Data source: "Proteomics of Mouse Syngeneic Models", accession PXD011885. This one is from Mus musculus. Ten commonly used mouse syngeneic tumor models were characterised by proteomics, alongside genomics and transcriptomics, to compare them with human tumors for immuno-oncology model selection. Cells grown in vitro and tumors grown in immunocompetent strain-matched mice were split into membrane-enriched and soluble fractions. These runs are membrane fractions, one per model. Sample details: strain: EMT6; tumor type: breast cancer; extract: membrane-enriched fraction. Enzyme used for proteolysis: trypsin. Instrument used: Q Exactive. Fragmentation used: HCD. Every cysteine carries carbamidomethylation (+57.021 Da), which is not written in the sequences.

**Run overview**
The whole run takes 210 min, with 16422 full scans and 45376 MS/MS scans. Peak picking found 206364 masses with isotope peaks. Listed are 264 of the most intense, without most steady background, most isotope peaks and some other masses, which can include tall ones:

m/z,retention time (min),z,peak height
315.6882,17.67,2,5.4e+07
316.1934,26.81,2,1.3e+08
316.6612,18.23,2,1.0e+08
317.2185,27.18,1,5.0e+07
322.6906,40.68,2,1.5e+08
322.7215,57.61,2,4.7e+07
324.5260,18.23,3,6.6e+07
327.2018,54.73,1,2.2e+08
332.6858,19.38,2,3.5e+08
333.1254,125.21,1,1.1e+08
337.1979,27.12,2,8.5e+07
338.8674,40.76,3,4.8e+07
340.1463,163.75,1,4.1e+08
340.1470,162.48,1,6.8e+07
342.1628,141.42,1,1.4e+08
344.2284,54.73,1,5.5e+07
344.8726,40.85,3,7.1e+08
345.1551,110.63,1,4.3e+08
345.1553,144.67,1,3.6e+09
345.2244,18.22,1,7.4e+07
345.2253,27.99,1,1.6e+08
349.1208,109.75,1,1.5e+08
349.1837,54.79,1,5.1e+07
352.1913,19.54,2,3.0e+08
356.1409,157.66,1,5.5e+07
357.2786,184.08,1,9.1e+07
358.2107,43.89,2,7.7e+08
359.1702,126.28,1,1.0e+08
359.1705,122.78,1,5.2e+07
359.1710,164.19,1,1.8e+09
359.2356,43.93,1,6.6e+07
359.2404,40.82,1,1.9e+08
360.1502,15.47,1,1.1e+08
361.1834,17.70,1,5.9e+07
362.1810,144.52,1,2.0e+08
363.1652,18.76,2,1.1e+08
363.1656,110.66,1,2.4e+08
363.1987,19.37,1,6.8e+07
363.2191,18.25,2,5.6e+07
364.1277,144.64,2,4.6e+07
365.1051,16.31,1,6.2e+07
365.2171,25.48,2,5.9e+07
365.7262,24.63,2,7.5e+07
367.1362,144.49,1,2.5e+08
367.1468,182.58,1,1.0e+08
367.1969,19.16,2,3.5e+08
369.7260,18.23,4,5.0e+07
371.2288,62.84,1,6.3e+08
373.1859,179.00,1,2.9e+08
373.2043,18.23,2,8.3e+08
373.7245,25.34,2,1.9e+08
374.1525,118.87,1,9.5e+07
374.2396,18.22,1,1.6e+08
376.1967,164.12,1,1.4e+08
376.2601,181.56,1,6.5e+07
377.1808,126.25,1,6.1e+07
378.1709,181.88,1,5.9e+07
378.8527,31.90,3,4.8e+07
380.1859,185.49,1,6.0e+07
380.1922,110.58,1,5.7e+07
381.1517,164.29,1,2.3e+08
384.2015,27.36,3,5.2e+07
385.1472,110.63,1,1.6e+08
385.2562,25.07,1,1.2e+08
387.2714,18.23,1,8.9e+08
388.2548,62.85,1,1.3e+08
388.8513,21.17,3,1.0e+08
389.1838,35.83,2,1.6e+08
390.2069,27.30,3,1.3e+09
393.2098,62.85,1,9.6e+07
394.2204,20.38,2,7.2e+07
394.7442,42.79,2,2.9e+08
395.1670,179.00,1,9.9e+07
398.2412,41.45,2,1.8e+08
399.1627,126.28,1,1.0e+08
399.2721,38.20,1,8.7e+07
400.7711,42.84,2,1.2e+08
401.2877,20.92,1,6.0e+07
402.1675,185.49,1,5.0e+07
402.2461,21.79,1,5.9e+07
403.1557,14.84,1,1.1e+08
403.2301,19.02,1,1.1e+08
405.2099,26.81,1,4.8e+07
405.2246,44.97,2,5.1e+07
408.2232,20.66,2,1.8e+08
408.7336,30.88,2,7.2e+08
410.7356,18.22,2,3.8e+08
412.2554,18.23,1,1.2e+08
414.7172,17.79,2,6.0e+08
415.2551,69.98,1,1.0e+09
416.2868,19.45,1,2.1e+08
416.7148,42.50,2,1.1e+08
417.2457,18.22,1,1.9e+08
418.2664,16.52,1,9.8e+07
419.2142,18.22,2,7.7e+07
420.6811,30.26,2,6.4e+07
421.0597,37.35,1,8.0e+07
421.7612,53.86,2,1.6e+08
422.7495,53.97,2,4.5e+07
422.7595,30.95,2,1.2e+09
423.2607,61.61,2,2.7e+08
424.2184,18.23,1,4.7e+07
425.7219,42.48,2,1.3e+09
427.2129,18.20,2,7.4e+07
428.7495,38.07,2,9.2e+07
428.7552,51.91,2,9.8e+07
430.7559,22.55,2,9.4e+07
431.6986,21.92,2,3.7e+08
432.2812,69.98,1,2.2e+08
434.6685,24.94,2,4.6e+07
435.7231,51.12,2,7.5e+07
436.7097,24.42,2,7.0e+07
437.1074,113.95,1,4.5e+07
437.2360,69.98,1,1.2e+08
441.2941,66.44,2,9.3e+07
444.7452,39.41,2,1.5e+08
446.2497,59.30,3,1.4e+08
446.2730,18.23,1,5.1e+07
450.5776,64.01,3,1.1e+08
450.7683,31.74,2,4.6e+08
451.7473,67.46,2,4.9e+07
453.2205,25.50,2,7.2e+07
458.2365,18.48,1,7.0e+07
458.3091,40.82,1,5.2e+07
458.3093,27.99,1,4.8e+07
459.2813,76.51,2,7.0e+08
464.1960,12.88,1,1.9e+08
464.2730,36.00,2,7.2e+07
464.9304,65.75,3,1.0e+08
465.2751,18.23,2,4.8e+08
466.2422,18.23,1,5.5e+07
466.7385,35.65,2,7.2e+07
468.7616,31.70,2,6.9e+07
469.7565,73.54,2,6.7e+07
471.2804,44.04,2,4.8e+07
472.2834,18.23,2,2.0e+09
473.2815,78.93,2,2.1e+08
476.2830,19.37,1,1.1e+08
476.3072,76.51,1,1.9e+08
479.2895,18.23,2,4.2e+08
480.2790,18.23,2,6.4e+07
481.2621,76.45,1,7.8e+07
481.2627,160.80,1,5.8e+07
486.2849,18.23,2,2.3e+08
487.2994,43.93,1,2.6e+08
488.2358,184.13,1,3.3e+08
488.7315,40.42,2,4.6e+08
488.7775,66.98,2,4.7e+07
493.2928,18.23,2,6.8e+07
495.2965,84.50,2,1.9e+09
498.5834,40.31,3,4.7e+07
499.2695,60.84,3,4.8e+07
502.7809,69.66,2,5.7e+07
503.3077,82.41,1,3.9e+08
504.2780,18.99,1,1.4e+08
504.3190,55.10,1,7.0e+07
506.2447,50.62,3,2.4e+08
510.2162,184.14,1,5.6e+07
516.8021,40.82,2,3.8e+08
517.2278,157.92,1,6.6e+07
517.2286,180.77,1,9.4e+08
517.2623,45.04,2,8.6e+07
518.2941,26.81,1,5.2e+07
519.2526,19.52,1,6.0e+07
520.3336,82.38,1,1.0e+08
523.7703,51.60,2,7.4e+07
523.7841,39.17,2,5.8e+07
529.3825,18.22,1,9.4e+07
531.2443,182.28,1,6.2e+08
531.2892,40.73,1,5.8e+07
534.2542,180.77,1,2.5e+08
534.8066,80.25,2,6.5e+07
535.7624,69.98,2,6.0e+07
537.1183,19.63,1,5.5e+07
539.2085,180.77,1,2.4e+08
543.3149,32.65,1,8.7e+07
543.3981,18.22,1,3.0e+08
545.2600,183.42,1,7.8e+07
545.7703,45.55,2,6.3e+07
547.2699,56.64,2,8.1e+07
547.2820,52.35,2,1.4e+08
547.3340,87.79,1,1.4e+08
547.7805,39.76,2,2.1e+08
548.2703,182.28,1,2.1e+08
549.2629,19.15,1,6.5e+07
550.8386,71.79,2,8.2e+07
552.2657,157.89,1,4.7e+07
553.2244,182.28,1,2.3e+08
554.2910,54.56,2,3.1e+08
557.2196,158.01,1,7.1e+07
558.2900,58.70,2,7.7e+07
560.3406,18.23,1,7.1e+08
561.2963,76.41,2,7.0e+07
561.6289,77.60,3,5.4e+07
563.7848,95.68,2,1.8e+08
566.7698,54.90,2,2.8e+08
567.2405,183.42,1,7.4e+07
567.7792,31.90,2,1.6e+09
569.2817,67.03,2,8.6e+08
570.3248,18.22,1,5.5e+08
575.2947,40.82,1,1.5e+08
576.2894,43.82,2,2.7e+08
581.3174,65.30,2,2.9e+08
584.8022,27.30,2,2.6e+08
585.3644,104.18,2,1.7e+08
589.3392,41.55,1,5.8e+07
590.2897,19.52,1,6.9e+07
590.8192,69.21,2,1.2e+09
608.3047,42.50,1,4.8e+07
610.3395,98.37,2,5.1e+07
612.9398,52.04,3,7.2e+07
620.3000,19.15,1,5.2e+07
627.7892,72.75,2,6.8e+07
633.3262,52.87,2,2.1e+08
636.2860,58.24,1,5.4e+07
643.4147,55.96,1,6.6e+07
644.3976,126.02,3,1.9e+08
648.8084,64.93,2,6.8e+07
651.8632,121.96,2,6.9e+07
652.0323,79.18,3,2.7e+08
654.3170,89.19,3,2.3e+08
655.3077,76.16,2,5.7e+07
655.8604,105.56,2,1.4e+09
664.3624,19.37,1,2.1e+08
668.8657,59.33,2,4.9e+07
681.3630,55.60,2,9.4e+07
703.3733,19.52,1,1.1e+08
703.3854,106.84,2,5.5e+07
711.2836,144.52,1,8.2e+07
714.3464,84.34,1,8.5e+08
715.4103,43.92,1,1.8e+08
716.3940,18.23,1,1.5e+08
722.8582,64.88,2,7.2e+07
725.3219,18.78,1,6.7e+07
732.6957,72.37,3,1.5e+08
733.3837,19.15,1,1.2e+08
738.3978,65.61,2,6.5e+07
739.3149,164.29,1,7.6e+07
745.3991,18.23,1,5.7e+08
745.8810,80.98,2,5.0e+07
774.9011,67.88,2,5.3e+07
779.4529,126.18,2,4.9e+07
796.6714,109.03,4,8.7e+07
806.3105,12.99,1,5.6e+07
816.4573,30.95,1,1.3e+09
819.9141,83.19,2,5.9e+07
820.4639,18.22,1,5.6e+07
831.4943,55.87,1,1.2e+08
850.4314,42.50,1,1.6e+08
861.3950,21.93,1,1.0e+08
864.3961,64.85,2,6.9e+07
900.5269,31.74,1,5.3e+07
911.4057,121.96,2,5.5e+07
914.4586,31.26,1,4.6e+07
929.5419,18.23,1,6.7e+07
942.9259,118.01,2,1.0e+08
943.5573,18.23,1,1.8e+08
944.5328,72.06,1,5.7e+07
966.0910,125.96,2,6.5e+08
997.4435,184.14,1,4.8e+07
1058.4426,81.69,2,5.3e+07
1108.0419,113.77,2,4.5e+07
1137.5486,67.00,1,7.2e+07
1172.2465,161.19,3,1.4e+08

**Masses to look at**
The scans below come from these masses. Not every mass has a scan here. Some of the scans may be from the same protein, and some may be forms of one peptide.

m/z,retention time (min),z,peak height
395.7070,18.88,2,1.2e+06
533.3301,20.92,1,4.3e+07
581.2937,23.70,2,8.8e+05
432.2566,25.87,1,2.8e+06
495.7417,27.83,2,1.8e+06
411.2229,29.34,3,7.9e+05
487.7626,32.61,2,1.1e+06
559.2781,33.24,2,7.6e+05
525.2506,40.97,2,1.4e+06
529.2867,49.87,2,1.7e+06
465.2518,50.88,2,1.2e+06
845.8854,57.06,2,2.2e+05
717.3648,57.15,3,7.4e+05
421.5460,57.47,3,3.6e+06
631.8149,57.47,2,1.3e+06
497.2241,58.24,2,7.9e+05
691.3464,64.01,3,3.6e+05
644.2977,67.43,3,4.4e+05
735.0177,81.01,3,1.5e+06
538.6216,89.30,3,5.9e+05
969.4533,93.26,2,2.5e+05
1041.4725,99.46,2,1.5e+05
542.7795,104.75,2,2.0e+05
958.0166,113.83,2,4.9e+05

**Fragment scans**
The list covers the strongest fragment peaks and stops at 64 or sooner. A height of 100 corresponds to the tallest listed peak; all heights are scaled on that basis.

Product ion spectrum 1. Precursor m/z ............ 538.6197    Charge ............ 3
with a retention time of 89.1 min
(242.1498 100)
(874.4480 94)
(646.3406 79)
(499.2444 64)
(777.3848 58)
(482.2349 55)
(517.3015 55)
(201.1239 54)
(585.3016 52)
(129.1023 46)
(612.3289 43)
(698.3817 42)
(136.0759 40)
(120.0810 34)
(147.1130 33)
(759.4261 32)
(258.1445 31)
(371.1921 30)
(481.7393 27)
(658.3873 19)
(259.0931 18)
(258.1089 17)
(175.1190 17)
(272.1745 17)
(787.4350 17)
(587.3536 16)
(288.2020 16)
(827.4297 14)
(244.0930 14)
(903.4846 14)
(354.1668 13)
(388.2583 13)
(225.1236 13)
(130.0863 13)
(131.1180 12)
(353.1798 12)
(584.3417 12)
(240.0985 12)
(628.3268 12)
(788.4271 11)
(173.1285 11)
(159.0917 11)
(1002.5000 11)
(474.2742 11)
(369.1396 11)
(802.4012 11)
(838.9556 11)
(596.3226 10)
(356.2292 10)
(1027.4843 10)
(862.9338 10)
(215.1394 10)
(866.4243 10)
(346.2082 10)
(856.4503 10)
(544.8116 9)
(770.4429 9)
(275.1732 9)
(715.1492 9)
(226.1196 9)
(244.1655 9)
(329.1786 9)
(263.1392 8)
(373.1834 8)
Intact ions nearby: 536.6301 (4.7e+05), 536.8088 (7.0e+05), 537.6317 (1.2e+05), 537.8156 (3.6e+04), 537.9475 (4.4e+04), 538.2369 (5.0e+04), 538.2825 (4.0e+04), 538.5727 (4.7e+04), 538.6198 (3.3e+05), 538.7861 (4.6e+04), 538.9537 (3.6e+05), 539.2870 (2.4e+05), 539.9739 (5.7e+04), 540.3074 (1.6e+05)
Possible identities:
1) LQEQLQDLEELQK, 99%
Ion assignments: y1-18 (129.1023) | y1-17 (130.0863) | y1 (147.1130) | b2-17 (225.1236) | int QE-18 (240.0985) | b2 (242.1498) | int QD (244.0930) | int QE (258.1089) | y2-17 (258.1445) | int EE (259.0931) | y2 (275.1732) | b3-18 (353.1798) | b3-17 (354.1668) | b3 (371.1921) | y3 (388.2583) | b4 (499.2444) | y4 (517.3015) | a5 (584.3417) | b5 (612.3289) | y5-18 (628.3268) | y5 (646.3406) | y6 (759.4261) | y7-18 (856.4503) | y7 (874.4480) | y8 (1002.5000)

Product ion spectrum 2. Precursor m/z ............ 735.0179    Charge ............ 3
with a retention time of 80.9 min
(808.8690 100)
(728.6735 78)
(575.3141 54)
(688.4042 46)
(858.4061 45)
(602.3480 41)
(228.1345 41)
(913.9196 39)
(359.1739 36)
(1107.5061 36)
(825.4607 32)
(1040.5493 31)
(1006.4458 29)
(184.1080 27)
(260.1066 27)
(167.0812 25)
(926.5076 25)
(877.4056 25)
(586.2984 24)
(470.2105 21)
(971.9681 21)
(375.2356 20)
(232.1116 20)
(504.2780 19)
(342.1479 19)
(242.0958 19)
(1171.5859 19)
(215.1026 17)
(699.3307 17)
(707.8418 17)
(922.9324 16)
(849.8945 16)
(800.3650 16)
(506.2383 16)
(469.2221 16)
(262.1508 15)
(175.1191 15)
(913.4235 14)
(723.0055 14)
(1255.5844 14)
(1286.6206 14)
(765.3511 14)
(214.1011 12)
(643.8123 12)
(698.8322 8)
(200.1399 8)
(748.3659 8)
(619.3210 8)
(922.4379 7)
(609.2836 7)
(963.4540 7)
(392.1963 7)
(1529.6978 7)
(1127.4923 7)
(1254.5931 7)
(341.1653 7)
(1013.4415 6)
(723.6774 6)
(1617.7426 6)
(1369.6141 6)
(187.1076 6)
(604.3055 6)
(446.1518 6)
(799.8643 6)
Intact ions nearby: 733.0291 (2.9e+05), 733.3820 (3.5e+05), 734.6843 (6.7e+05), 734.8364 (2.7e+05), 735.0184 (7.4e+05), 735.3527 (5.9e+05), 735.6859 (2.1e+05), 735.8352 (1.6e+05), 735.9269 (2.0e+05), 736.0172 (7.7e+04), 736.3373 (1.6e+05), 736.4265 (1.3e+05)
Possible identities: no reliable match

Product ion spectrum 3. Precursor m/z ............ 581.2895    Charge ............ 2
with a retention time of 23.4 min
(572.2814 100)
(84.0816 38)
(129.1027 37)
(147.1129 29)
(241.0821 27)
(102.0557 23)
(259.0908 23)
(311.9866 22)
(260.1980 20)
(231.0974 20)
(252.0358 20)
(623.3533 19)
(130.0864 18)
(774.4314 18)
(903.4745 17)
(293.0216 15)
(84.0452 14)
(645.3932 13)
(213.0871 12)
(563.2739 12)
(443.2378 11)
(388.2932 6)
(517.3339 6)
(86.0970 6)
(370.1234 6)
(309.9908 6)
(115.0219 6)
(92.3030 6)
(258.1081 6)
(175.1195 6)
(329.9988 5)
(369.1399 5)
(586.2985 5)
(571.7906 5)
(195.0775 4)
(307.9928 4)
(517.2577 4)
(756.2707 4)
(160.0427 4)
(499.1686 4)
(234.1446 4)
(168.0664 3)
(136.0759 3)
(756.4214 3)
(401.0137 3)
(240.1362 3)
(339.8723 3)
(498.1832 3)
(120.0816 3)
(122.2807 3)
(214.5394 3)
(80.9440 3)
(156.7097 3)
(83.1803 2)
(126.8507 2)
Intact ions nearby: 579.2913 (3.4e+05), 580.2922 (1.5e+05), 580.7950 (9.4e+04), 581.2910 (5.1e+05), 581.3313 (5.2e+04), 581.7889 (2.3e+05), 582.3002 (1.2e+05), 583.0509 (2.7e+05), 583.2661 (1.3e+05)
Possible identities:
1) EEEEQEKLK, 99%
Ion assignments: immonium E-18 (84.0452) | immonium K-17 (84.0816) | immonium L/I (86.0970) | a1 (102.0557) | y1-18 (129.1027) | y1-17 (130.0864) | y1 (147.1129) | a2 (231.0974) | b2-18 (241.0821) | int EQ (258.1081) | b2 (259.0908) | y2 (260.1980) | b3-18 (370.1234) | y3 (388.2932) | y7-18^2 (443.2378) | b4-18 (499.1686) | y4 (517.3339) | precursor-18^2 (572.2814) | y5 (645.3932) | b6-18 (756.2707) | y6-18 (756.4214) | y6 (774.4314) | y7 (903.4745)

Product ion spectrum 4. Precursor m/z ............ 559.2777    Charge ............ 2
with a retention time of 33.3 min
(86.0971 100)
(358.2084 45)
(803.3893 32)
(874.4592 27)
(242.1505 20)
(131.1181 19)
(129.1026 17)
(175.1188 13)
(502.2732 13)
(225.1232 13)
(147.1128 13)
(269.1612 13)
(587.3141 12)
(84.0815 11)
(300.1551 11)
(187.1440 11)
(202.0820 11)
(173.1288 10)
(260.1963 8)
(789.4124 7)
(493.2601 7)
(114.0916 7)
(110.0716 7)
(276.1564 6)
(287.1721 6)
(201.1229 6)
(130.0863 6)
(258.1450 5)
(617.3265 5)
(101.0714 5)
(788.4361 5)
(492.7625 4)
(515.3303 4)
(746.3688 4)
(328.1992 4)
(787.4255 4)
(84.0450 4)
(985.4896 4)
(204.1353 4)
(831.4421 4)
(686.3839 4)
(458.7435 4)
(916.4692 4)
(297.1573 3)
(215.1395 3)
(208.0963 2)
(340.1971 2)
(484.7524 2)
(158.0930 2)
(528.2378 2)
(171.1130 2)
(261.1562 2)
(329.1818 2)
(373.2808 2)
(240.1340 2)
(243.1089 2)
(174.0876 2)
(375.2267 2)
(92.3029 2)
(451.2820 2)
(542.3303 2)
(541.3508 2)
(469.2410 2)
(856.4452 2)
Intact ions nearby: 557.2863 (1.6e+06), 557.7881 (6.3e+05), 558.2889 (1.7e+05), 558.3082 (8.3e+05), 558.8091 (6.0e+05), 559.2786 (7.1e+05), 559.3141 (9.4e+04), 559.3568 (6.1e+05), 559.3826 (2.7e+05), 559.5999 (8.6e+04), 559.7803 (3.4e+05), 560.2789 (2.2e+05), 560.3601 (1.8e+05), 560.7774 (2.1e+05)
Possible identities:
1) GGSLGENQVEK, 99%
Ion assignments: immonium E-18 (84.0450) | immonium K-17 (84.0815) | immonium L/I (86.0971) | immonium Q (101.0714) | y1-18 (129.1026) | y1-17 (130.0863) | y1 (147.1128) | a3 (174.0876) | b3 (202.0820) | y2-18 (258.1450) | y2 (276.1564) | b4-18 (297.1573) | int LGE (300.1551) | y3 (375.2267) | y8^2 (458.7435) | y5 (617.3265) | y6 (746.3688) | y7 (803.3893) | y8 (916.4692) | y9-18 (985.4896)

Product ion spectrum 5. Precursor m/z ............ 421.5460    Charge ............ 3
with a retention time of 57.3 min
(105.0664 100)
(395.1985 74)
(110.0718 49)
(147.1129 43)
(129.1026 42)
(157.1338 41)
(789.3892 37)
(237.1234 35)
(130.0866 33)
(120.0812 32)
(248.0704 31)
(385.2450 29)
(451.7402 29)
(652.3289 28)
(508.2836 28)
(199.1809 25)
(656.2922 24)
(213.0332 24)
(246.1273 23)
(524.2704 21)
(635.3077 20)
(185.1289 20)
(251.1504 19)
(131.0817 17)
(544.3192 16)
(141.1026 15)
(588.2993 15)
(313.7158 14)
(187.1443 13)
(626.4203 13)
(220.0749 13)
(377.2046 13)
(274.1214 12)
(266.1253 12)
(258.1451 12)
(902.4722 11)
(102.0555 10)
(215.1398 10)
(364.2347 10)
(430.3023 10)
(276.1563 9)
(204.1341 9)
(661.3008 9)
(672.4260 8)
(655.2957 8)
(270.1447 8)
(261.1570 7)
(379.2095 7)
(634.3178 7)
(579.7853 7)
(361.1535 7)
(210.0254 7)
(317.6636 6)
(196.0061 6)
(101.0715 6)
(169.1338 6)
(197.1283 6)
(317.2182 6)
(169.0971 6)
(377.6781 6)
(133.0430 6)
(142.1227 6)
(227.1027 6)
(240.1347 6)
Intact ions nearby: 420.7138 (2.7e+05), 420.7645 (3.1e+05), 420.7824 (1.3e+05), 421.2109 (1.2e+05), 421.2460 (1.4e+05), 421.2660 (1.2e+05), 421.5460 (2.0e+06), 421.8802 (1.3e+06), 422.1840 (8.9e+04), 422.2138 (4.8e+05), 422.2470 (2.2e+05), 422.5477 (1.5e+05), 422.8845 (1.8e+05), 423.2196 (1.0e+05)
Possible identities:
1) SCLLHQFTEK, 99%
Ion assignments: immonium Q (101.0715) | immonium E (102.0555) | immonium H (110.0718) | immonium F (120.0812) | y1-18 (129.1026) | y1-17 (130.0866) | immonium C(cam) (133.0430) | y1 (147.1129) | a2 (220.0749) | int CL-28 (246.1273) | b2 (248.0704) | int LH (251.1504) | y2-18 (258.1451) | int HQ (266.1253) | int CL (274.1214) | y2 (276.1563) | y5-18^2 (317.6636) | b3 (361.1535) | int LLH (364.2347) | y3 (377.2046) | int LHQ (379.2095) | y6^2 (395.1985) | y7^2 (451.7402) | y8^2 (508.2836) | y4 (524.2704) | y9-17^2 (579.7853) | y9^2 (588.2993) | y5-18 (634.3178) | y5-17 (635.3077) | y5 (652.3289) | y6 (789.3892) | y7 (902.4722)

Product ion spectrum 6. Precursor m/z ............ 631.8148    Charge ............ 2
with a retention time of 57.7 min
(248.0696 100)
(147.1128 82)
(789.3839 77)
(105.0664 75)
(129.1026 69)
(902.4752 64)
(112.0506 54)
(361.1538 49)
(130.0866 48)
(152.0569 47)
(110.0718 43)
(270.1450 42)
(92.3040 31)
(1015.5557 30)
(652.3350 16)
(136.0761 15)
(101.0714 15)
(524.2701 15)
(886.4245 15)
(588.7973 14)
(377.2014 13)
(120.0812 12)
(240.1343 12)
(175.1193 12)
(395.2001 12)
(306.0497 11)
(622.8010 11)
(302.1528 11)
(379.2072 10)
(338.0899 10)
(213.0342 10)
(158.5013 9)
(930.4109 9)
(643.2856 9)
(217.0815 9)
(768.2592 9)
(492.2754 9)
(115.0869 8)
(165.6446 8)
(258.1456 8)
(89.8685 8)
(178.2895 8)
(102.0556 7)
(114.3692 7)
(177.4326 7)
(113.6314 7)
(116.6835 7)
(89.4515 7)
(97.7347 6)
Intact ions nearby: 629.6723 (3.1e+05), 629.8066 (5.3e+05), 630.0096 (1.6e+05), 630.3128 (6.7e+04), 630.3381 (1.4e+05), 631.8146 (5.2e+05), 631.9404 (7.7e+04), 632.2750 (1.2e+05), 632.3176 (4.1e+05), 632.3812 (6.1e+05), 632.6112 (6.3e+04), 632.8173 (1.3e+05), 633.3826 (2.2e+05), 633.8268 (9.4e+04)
Same neutral mass as scan 5, in a different charge state and at about the same time. Shared peaks include that scan's b3, y1, y3, y4, y5, y6, y6^2 and y7.
Possible identities:
1) SCLLHQFTEK, 99%
Ion assignments: immonium Q (101.0714) | immonium E (102.0556) | immonium H (110.0718) | immonium F (120.0812) | y1-18 (129.1026) | y1-17 (130.0866) | y1 (147.1128) | b2 (248.0696) | y2-18 (258.1456) | b3 (361.1538) | y3 (377.2014) | int LHQ (379.2072) | y6^2 (395.2001) | y4 (524.2701) | precursor-18^2 (622.8010) | y5 (652.3350) | y6 (789.3839) | b7 (886.4245) | y7 (902.4752) | y8 (1015.5557)

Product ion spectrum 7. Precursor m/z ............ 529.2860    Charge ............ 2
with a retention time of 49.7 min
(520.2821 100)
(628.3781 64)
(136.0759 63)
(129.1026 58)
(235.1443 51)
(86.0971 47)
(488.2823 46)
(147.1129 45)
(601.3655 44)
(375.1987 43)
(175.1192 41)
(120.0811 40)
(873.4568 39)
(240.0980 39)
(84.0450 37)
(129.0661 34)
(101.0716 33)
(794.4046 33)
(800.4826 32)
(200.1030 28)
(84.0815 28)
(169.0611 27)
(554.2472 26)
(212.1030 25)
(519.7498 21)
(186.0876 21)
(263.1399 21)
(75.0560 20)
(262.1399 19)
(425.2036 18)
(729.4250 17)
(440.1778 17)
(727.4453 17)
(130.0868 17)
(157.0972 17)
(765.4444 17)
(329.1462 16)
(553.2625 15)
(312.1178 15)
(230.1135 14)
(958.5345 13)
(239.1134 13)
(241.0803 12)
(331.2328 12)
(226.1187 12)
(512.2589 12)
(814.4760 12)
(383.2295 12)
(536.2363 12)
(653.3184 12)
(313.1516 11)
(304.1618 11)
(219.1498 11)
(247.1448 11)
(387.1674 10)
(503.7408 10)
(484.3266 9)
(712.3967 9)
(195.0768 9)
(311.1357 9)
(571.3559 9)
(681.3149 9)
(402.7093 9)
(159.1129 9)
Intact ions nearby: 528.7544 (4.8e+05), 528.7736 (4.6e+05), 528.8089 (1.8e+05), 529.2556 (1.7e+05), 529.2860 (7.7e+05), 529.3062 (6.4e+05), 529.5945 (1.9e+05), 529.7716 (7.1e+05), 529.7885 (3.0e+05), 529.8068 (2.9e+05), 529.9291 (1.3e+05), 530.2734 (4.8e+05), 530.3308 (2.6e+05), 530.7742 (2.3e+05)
Possible identities:
1) QEAQLLAER, 99%
Ion assignments: immonium E-18 (84.0450) | immonium L/I (86.0971) | a1 (101.0716) | y1 (175.1192) | a2 (230.1135) | b2-18 (240.0980) | b2-17 (241.0803) | y2 (304.1618) | b3-18 (311.1357) | b3-17 (312.1178) | b3 (329.1462) | y3 (375.1987) | b4-17 (440.1778) | y4 (488.2823) | precursor-18^2 (520.2821) | b5-17 (553.2625) | y5 (601.3655) | y6-17 (712.3967) | y6 (729.4250)
Looks chimeric with: VGSSVGSPIVR/2 at m/z 529.30, with b2 (157.0972) | y4 (484.3266) | y5 (571.3559) | y6 (628.3781) | y7 (727.4453) | y8 (814.4760) | y10 (958.5345)

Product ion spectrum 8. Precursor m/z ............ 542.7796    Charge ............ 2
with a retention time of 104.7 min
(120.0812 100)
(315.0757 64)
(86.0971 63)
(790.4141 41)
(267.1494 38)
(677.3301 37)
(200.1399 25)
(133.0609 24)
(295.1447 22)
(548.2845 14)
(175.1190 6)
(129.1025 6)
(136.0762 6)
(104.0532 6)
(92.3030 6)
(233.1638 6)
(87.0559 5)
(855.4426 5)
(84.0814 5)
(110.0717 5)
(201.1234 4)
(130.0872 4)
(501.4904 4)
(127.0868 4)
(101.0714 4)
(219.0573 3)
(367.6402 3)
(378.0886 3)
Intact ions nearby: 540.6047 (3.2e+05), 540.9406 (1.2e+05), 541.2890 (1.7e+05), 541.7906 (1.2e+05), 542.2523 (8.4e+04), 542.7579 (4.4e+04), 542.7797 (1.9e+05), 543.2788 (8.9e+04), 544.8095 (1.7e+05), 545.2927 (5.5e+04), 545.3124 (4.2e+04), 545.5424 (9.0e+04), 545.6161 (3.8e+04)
Possible identities:
1) FFIEEMIR, 98%
Ion assignments: immonium L/I (86.0971) | immonium M (104.0532) | immonium F (120.0812) | y1 (175.1190) | a2 (267.1494) | b2 (295.1447) | y4 (548.2845) | y5 (677.3301) | y6 (790.4141)

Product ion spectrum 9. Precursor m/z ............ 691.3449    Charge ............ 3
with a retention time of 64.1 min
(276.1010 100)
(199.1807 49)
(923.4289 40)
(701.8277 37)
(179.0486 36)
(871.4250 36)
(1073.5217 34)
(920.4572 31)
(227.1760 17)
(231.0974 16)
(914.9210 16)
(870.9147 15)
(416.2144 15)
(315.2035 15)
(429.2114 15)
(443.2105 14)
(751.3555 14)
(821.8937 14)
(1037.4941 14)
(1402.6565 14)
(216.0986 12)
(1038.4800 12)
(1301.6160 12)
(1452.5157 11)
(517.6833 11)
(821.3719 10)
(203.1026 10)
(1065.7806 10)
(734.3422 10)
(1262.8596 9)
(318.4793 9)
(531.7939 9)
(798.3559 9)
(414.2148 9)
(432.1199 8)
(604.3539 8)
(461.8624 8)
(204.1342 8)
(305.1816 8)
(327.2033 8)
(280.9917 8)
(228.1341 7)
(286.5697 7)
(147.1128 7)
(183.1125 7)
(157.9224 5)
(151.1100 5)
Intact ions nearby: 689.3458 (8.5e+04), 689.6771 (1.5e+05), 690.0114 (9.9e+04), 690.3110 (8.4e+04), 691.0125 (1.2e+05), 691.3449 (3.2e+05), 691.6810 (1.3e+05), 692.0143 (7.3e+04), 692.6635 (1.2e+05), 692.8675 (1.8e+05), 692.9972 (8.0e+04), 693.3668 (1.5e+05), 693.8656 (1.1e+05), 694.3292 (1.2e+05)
Possible identities:
1) LLNTEVTTTDHLENGETGK, 90%
Ion assignments: y1 (147.1128) | a2 (199.1807) | y2 (204.1342) | b2 (227.1760) | y3 (305.1816) | y4-18 (416.2144) | y13^2 (701.8277) | y7 (734.3422) | y14^2 (751.3555) | y17-17^2 (914.9210) | y17^2 (923.4289) | y12 (1301.6160) | y13 (1402.6565)

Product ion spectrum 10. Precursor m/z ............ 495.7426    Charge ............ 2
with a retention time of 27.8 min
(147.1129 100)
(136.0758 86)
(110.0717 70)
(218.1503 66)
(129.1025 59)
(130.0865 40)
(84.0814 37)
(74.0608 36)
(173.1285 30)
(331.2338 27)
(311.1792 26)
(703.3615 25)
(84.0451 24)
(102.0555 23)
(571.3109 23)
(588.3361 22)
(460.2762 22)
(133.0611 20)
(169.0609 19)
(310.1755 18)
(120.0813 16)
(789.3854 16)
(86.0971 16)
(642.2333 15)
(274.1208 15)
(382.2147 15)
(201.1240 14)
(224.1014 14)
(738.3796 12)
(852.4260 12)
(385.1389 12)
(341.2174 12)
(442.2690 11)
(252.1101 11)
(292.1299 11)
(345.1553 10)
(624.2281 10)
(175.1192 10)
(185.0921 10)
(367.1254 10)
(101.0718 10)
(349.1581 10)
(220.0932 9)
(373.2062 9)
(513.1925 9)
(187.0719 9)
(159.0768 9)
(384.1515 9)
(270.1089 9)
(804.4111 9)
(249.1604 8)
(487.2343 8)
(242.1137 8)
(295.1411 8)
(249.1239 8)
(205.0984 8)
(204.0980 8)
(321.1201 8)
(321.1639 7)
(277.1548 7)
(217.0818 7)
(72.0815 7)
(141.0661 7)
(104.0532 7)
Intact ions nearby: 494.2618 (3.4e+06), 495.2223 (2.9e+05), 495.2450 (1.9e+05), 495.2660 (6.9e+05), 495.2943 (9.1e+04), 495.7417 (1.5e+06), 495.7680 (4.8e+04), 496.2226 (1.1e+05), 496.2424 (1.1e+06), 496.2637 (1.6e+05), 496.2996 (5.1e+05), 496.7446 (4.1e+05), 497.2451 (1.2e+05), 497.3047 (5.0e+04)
Possible identities:
1) EGTDQELAK, 99%
Ion assignments: immonium T (74.0608) | immonium E-18 (84.0451) | immonium K-17 (84.0814) | immonium L/I (86.0971) | immonium Q (101.0718) | a1 (102.0555) | y1-18 (129.1025) | y1-17 (130.0865) | y1 (147.1129) | a2 (159.0768) | b2-18 (169.0609) | b2 (187.0719) | y2-17 (201.1240) | y2 (218.1503) | b3-18 (270.1089) | y3 (331.2338) | b4-18 (385.1389) | y4-18 (442.2690) | y4 (460.2762) | b5-18 (513.1925) | y5-17 (571.3109) | y5 (588.3361) | b6-18 (642.2333) | y6 (703.3615) | y7 (804.4111)

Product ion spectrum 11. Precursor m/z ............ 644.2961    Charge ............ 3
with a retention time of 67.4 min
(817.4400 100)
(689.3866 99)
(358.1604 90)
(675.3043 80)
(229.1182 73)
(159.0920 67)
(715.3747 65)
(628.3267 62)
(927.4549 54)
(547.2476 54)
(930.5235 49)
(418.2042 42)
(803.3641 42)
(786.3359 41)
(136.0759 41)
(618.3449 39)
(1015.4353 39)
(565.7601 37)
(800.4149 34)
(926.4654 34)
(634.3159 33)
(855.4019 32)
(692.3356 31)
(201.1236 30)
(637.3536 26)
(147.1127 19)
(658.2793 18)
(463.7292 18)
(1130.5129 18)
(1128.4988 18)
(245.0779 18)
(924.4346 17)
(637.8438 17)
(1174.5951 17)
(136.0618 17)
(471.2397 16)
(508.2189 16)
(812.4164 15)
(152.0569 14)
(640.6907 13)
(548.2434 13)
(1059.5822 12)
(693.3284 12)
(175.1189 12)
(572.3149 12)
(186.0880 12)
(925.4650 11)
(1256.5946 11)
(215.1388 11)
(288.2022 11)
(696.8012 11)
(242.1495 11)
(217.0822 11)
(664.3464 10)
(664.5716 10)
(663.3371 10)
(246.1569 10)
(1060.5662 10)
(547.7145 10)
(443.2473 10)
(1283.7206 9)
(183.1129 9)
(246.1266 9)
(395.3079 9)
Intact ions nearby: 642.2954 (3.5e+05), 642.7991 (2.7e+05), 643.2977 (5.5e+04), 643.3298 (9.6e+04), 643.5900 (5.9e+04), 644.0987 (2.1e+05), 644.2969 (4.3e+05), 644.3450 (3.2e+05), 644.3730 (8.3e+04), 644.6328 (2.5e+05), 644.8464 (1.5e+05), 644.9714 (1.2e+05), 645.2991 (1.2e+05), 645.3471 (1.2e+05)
Possible identities:
1) GSEPHLAYCLQQEGDRA, 99%
Ion assignments: immonium Y (136.0759) | y2 (246.1569) | y4 (418.2042) | b5 (508.2189) | y5 (547.2476) | y6-17 (658.2793) | a7 (664.3464) | y6 (675.3043) | b7 (692.3356) | y7-17 (786.3359) | y7 (803.3641) | b8 (855.4019) | b9 (1015.4353) | b10 (1128.4988)

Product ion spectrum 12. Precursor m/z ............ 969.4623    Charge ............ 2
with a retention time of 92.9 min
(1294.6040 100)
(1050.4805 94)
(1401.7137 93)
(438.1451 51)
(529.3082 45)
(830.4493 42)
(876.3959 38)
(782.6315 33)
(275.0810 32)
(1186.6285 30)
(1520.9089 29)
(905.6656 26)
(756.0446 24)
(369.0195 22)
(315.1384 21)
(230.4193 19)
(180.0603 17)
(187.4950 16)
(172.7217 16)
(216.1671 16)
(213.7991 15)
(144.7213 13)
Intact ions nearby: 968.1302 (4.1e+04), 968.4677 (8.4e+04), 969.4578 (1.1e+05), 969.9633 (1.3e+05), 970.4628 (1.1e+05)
Possible identities:
1) NCYVSQQDLGPFPSGIR, 90%
Ion assignments: b2 (275.0810) | b3 (438.1451) | y5 (529.3082) | y8 (830.4493) | y11 (1186.6285) | y13 (1401.7137)

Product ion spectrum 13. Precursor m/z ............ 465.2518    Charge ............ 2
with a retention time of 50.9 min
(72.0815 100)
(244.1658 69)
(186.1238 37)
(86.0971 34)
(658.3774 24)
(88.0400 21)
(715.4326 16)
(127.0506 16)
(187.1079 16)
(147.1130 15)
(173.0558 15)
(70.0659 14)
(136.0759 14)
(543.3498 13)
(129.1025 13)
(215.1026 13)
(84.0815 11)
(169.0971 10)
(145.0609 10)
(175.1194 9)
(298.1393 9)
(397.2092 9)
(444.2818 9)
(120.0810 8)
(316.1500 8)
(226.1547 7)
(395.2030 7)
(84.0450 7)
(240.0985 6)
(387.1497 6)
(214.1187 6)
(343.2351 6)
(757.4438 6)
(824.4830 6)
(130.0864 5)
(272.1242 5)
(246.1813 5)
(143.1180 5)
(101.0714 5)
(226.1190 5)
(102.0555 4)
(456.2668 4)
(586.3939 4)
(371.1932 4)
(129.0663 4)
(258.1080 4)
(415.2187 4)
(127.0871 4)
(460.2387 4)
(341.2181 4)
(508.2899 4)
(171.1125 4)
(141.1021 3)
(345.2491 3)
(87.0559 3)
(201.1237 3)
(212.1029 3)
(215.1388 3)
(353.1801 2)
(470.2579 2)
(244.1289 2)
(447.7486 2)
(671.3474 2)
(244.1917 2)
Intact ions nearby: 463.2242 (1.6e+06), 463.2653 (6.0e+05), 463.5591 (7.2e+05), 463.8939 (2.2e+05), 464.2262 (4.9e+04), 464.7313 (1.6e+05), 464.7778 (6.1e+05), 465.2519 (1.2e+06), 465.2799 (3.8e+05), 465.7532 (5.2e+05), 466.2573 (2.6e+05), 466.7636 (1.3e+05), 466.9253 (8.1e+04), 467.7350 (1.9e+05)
Possible identities:
1) GDVDVTVPK, 95%
Ion assignments: immonium P (70.0659) | immonium V (72.0815) | immonium K-17 (84.0815) | immonium D (88.0400) | y1-18 (129.1025) | y1-17 (130.0864) | a2 (145.0609) | y1 (147.1130) | b2 (173.0558) | int DV-28 (187.1079) | int VT (201.1237) | int DV (215.1026) | y2-18 (226.1547) | a3 (244.1289) | y2 (244.1658) | b3 (272.1242) | int DVT-18 (298.1393) | int DVT (316.1500) | y3 (343.2351) | b4 (387.1497) | int VDVT (415.2187) | y4 (444.2818) | y5 (543.3498) | y6 (658.3774) | y7 (757.4438)

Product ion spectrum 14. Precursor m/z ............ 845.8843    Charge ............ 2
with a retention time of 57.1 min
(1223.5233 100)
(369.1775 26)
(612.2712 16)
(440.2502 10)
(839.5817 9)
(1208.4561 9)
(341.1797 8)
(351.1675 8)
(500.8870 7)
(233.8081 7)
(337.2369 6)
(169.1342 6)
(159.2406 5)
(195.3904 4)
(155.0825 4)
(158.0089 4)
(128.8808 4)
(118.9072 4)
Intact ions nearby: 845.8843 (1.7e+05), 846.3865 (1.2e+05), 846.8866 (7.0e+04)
Possible identities:
1) VDGPVPSEMESSGNGTK, 60%
Ion assignments: int GP (155.0825) | a4 (341.1797) | b4-18 (351.1675) | b4 (369.1775) | y12^2 (612.2712) | y12 (1223.5233)

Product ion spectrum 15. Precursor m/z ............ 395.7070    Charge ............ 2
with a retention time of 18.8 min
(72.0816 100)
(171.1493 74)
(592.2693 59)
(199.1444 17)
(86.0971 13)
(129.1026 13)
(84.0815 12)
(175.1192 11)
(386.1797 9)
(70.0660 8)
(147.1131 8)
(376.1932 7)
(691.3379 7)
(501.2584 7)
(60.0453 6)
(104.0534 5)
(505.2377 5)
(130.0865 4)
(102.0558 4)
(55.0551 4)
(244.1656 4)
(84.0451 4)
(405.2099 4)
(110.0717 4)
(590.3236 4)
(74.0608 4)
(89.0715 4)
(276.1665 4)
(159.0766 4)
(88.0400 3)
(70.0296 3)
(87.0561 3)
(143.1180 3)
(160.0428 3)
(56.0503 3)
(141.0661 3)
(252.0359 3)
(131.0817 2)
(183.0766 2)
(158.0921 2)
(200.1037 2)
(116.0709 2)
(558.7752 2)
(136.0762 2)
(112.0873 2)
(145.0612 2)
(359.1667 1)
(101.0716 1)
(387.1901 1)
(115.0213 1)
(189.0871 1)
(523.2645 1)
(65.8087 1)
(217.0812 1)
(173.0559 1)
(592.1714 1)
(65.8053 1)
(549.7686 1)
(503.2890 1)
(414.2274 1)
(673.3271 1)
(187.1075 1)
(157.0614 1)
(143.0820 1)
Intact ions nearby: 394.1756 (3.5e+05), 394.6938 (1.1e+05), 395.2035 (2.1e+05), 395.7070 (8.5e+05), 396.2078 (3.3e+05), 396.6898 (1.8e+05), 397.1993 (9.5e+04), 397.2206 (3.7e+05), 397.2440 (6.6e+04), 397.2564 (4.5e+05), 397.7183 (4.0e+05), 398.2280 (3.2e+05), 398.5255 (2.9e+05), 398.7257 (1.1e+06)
Possible identities:
1) VVSENSR, 99%
Ion assignments: immonium S (60.0453) | immonium V (72.0816) | immonium E-18 (84.0451) | immonium N (87.0561) | immonium E (102.0558) | immonium R-17 (112.0873) | y1-17 (158.0921) | a2 (171.1493) | y1 (175.1192) | int VS (187.1075) | int SE-28 (189.0871) | b2 (199.1444) | int SE (217.0812) | y3-17 (359.1667) | y3 (376.1932) | precursor-17^2 (387.1901) | y4 (505.2377) | y5 (592.2693) | y6-18 (673.3271) | y6 (691.3379)

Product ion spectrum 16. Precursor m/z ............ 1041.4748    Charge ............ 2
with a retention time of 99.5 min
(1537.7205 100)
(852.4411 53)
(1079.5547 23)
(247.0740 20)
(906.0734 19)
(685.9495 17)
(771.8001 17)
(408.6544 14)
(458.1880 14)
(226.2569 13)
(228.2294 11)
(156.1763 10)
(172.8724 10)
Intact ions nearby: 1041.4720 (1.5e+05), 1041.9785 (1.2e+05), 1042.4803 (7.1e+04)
Possible identities:
1) MDINAPDMDVQGPDWHLK, 60%
Ion assignments: b2 (247.0740) | y7 (852.4411) | y9 (1079.5547) | y13 (1537.7205)

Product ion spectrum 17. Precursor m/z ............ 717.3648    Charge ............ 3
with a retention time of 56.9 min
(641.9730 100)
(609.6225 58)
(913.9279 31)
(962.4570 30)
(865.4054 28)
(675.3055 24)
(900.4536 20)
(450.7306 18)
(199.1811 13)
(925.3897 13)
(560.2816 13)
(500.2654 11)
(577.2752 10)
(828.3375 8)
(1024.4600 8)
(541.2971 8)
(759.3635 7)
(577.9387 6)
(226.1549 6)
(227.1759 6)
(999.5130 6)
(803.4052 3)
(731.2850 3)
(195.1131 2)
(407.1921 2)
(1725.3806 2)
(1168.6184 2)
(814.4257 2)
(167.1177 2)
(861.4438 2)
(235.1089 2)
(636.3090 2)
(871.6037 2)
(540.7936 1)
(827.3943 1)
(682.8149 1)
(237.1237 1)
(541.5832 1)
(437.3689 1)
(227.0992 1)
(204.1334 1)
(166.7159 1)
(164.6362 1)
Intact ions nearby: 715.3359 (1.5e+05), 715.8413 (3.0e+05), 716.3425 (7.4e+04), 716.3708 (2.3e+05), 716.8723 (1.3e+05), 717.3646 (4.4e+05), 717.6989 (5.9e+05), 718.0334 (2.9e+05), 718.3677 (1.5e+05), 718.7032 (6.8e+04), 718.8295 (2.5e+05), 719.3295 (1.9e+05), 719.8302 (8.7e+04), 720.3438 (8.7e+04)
Possible identities: unidentified

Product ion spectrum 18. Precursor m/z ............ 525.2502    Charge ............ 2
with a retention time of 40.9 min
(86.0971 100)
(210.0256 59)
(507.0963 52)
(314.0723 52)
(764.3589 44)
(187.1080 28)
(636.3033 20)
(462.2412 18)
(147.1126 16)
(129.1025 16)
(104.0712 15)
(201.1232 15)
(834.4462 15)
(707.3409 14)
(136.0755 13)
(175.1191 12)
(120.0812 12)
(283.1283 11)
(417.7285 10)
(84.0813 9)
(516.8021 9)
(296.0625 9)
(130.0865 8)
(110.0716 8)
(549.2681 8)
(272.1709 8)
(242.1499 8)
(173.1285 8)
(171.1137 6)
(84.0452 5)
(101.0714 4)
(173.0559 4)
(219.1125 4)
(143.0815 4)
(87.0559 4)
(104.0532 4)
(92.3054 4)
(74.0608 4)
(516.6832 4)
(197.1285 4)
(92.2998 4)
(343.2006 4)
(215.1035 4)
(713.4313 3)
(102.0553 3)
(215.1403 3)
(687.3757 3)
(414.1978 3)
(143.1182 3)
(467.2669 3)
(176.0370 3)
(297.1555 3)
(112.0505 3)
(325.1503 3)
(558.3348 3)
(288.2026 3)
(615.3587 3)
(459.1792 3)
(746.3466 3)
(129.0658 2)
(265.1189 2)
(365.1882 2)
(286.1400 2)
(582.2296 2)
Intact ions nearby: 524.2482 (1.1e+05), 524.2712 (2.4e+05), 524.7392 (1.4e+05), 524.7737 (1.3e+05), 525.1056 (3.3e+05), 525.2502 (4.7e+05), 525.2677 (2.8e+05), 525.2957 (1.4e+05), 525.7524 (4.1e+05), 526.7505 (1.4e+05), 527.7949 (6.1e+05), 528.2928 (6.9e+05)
Possible identities:
1) GDLGASSPSMK, 99%
Ion assignments: immonium K-17 (84.0813) | immonium L/I (86.0971) | immonium M (104.0532) | y1-18 (129.1025) | y1-17 (130.0865) | y1 (147.1126) | b2 (173.0559) | int LGA (242.1499) | b3 (286.1400) | b4-18 (325.1503) | y3 (365.1882) | b5 (414.1978) | y4 (462.2412) | y5 (549.2681) | y6 (636.3033) | y7 (707.3409) | y8-18 (746.3466) | y8 (764.3589)

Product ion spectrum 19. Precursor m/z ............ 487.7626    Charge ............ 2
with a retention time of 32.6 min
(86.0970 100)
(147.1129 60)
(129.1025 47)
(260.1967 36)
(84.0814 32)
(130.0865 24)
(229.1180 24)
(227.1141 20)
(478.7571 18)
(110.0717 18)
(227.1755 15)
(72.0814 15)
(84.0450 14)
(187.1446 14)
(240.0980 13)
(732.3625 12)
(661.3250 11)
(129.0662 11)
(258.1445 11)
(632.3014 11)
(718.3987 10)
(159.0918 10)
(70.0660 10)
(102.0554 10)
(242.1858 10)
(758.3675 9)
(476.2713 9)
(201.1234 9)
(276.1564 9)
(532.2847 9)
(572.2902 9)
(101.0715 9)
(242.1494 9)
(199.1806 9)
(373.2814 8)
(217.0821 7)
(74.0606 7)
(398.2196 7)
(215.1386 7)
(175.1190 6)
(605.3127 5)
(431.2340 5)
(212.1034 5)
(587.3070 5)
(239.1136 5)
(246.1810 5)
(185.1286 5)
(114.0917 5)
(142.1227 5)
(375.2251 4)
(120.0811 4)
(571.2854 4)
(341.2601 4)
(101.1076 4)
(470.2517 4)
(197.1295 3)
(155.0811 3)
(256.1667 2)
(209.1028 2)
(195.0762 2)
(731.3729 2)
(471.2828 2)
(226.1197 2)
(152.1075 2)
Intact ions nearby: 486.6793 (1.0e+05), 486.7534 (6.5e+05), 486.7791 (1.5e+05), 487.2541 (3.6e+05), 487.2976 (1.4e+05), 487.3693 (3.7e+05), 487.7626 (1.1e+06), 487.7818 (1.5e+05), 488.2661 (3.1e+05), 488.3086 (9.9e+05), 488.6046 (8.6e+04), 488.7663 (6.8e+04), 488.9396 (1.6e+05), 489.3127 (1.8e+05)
Possible identities:
1) QQLETVEK, 99%
Ion assignments: immonium V (72.0814) | immonium T (74.0606) | immonium E-18 (84.0450) | immonium K-17 (84.0814) | immonium L/I (86.0970) | a1 (101.0715) | immonium K (101.1076) | immonium E (102.0554) | y1-18 (129.1025) | y1-17 (130.0865) | y1 (147.1129) | b2-18 (239.1136) | b2-17 (240.0980) | y2-18 (258.1445) | y2 (276.1564) | y3 (375.2251) | y4 (476.2713) | precursor-18^2 (478.7571) | y5-18 (587.3070) | y5 (605.3127) | y6 (718.3987)

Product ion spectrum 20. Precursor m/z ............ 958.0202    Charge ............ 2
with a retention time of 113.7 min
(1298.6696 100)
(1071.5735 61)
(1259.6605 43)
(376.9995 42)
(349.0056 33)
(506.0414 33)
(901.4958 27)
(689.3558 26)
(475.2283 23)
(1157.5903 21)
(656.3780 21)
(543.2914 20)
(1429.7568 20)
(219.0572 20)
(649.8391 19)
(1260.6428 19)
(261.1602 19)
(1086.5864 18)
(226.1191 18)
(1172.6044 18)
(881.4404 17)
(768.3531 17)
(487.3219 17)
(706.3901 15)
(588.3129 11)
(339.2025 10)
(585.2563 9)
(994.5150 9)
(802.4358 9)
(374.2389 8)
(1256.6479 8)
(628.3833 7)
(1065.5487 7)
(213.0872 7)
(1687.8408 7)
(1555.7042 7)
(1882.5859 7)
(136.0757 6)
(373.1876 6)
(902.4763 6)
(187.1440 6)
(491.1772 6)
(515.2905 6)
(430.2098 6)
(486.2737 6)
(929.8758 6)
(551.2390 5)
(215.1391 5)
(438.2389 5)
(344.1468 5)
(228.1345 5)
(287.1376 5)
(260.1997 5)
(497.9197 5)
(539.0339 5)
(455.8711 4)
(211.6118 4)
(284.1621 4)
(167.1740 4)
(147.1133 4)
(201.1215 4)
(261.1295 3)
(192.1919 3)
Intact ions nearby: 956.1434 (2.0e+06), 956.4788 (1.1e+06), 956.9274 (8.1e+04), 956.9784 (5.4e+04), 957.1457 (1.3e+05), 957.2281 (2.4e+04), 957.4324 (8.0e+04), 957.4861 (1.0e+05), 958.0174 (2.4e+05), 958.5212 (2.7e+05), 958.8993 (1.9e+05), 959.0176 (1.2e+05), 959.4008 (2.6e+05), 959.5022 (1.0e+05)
Possible identities:
1) LPQFGISTPGSDLDINIK, 90%
Ion assignments: y1 (147.1133) | y2 (260.1997) | b3 (339.2025) | int DLD (344.1468) | int PQF (373.1876) | y3 (374.2389) | int PQFG (430.2098) | b4 (486.2737) | y4 (487.3219) | b5 (543.2914) | int PGSDLD (585.2563) | a6 (628.3833) | b6 (656.3780) | y10 (1071.5735) | y11 (1172.6044) | y12 (1259.6605) | y14 (1429.7568) | y16-17 (1687.8408)

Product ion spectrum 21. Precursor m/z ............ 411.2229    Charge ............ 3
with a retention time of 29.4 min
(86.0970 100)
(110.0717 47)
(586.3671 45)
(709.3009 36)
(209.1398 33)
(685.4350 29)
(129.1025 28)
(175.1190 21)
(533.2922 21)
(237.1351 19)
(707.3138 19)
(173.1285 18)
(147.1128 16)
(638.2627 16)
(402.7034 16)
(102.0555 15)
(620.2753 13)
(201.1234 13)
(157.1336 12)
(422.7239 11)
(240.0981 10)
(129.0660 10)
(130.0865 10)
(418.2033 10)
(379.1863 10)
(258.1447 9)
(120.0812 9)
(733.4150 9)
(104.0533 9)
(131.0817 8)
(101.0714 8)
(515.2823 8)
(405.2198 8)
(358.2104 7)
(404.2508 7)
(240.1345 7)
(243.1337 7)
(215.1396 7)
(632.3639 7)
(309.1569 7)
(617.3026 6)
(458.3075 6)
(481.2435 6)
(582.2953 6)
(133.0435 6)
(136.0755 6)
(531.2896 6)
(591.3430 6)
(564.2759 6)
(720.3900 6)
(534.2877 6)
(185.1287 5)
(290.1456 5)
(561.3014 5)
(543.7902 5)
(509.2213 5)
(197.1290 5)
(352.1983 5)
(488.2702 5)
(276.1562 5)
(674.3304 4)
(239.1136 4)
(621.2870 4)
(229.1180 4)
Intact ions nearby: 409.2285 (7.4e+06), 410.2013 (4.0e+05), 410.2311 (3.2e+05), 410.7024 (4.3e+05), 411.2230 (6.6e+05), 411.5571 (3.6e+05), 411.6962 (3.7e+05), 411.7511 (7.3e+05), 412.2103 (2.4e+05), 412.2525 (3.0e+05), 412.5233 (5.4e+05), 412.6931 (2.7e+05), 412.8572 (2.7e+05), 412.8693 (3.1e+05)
Against scan 19, the neutral mass is about 257.14 Da heavier. Recurring here: scan 19's y1 and y2. Shifted by that mass: that scan's y3 to 632.3639 (y5 here), y4 to 733.4150 (y6 here).
Possible identities:
1) QQLETVEKEK, 99%
Ion assignments: immonium L/I (86.0970) | a1 (101.0714) | immonium E (102.0555) | y1-18 (129.1025) | y1-17 (130.0865) | y1 (147.1128) | b2-18 (239.1136) | b2-17 (240.0981) | y2-18 (258.1447) | y2 (276.1562) | b3-18 (352.1983) | y3 (404.2508) | precursor-18^3 (405.2198) | y7-18^2 (422.7239) | b4-18 (481.2435) | y8^2 (488.2702) | y4-18 (515.2823) | y4 (533.2922) | y9-17^2 (543.7902) | b5-18 (582.2953) | y5 (632.3639) | y6 (733.4150)

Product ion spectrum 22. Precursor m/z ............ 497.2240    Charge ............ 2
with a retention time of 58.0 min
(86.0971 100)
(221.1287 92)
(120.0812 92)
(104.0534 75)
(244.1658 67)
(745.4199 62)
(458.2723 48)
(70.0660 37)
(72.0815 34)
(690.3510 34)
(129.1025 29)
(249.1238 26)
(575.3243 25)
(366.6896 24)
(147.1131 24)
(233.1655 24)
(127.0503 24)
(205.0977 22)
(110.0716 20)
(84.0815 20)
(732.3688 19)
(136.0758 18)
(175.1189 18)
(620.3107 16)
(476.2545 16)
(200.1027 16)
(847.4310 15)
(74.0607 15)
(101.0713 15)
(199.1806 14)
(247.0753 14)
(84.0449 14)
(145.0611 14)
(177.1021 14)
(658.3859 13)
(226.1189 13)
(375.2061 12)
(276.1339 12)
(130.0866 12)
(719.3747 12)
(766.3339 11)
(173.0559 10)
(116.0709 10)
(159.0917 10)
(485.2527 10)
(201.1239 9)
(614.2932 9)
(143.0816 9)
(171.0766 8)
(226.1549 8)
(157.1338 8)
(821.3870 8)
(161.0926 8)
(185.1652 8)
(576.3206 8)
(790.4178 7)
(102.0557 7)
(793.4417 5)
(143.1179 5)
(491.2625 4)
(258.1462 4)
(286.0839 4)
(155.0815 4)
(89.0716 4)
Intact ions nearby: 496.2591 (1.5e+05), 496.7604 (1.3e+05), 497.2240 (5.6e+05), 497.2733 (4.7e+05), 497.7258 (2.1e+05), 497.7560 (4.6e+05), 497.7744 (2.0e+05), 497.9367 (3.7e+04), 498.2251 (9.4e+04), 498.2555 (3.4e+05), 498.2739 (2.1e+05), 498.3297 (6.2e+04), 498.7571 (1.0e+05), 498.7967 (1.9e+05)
Possible identities:
1) GDMDVTMPK, 99%
Ion assignments: immonium P (70.0660) | immonium V (72.0815) | immonium T (74.0607) | immonium K-17 (84.0815) | immonium M (104.0534) | y1-18 (129.1025) | y1-17 (130.0866) | a2 (145.0611) | y1 (147.1131) | b2 (173.0559) | y2-18 (226.1549) | y2 (244.1658) | b3-18 (286.0839) | y3 (375.2061) | y4 (476.2545) | y5 (575.3243) | y6 (690.3510) | y7 (821.3870)

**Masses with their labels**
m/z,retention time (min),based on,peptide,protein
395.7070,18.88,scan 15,VVSENSR,Numa1
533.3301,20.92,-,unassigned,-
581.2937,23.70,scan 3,EEEEQEKLK,Cald1
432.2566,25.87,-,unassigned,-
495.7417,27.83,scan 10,EGTDQELAK,Numa1
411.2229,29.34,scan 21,QQLETVEKEK,Numa1
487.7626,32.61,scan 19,QQLETVEK,Numa1
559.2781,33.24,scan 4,GGSLGENQVEK,Cald1
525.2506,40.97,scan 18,GDLGASSPSMK,Ahnak
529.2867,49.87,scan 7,QEAQLLAER,Numa1
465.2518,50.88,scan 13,GDVDVTVPK,Ahnak
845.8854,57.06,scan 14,VDGPVPSEMESSGNGTK (uncertain),"Mia2, if the peptide is right"
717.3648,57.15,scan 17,unassigned,-
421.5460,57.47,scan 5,SCLLHQFTEK,Rab14
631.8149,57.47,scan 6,SCLLHQFTEK,Rab14
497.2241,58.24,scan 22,GDMDVTMPK,Ahnak
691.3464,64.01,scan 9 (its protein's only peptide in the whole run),LLNTEVTTTDHLENGETGK,Clec2f (rests on one peptide)
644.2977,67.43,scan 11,GSEPHLAYCLQQEGDRA,Smpd2
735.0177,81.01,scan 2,unassigned,-
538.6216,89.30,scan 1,LQEQLQDLEELQK,Numa1
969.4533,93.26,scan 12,NCYVSQQDLGPFPSGIR,Smpd2
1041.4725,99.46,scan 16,MDINAPDMDVQGPDWHLK (uncertain),"Ahnak, if the peptide is right"
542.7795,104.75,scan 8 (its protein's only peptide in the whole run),FFIEEMIR,Gale (rests on one peptide)
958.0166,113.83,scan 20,LPQFGISTPGSDLDINIK,Ahnak

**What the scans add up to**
- Scans 1, 7, 10, 15, 19 and 21: 6 peptides of Nuclear mitotic apparatus protein 1 (Numa1, E9Q7G0). These scans cover residues 444-452, 598-607, 1047-1055, 1302-1308 and 1613-1625 of its 2094 residues.
- Scans 3 and 4: 2 peptides of Caldesmon 1 (Cald1, E9QA15). These scans cover residues 189-208 of its 768 residues.
- Scans 11 and 12: 2 peptides of Sphingomyelin phosphodiesterase 2 (Smpd2, O70572). These scans cover residues 220-236 and 403-419 of its 419 residues.
- Scans 13, 18, 20 and 22: 4 peptides of AHNAK nucleoprotein (Ahnak, E9Q616). These scans cover residues 1781-1789, 2117-2125, 5093-5103 and 5188-5205 of its 5656 residues. Scan 16 may belong here too.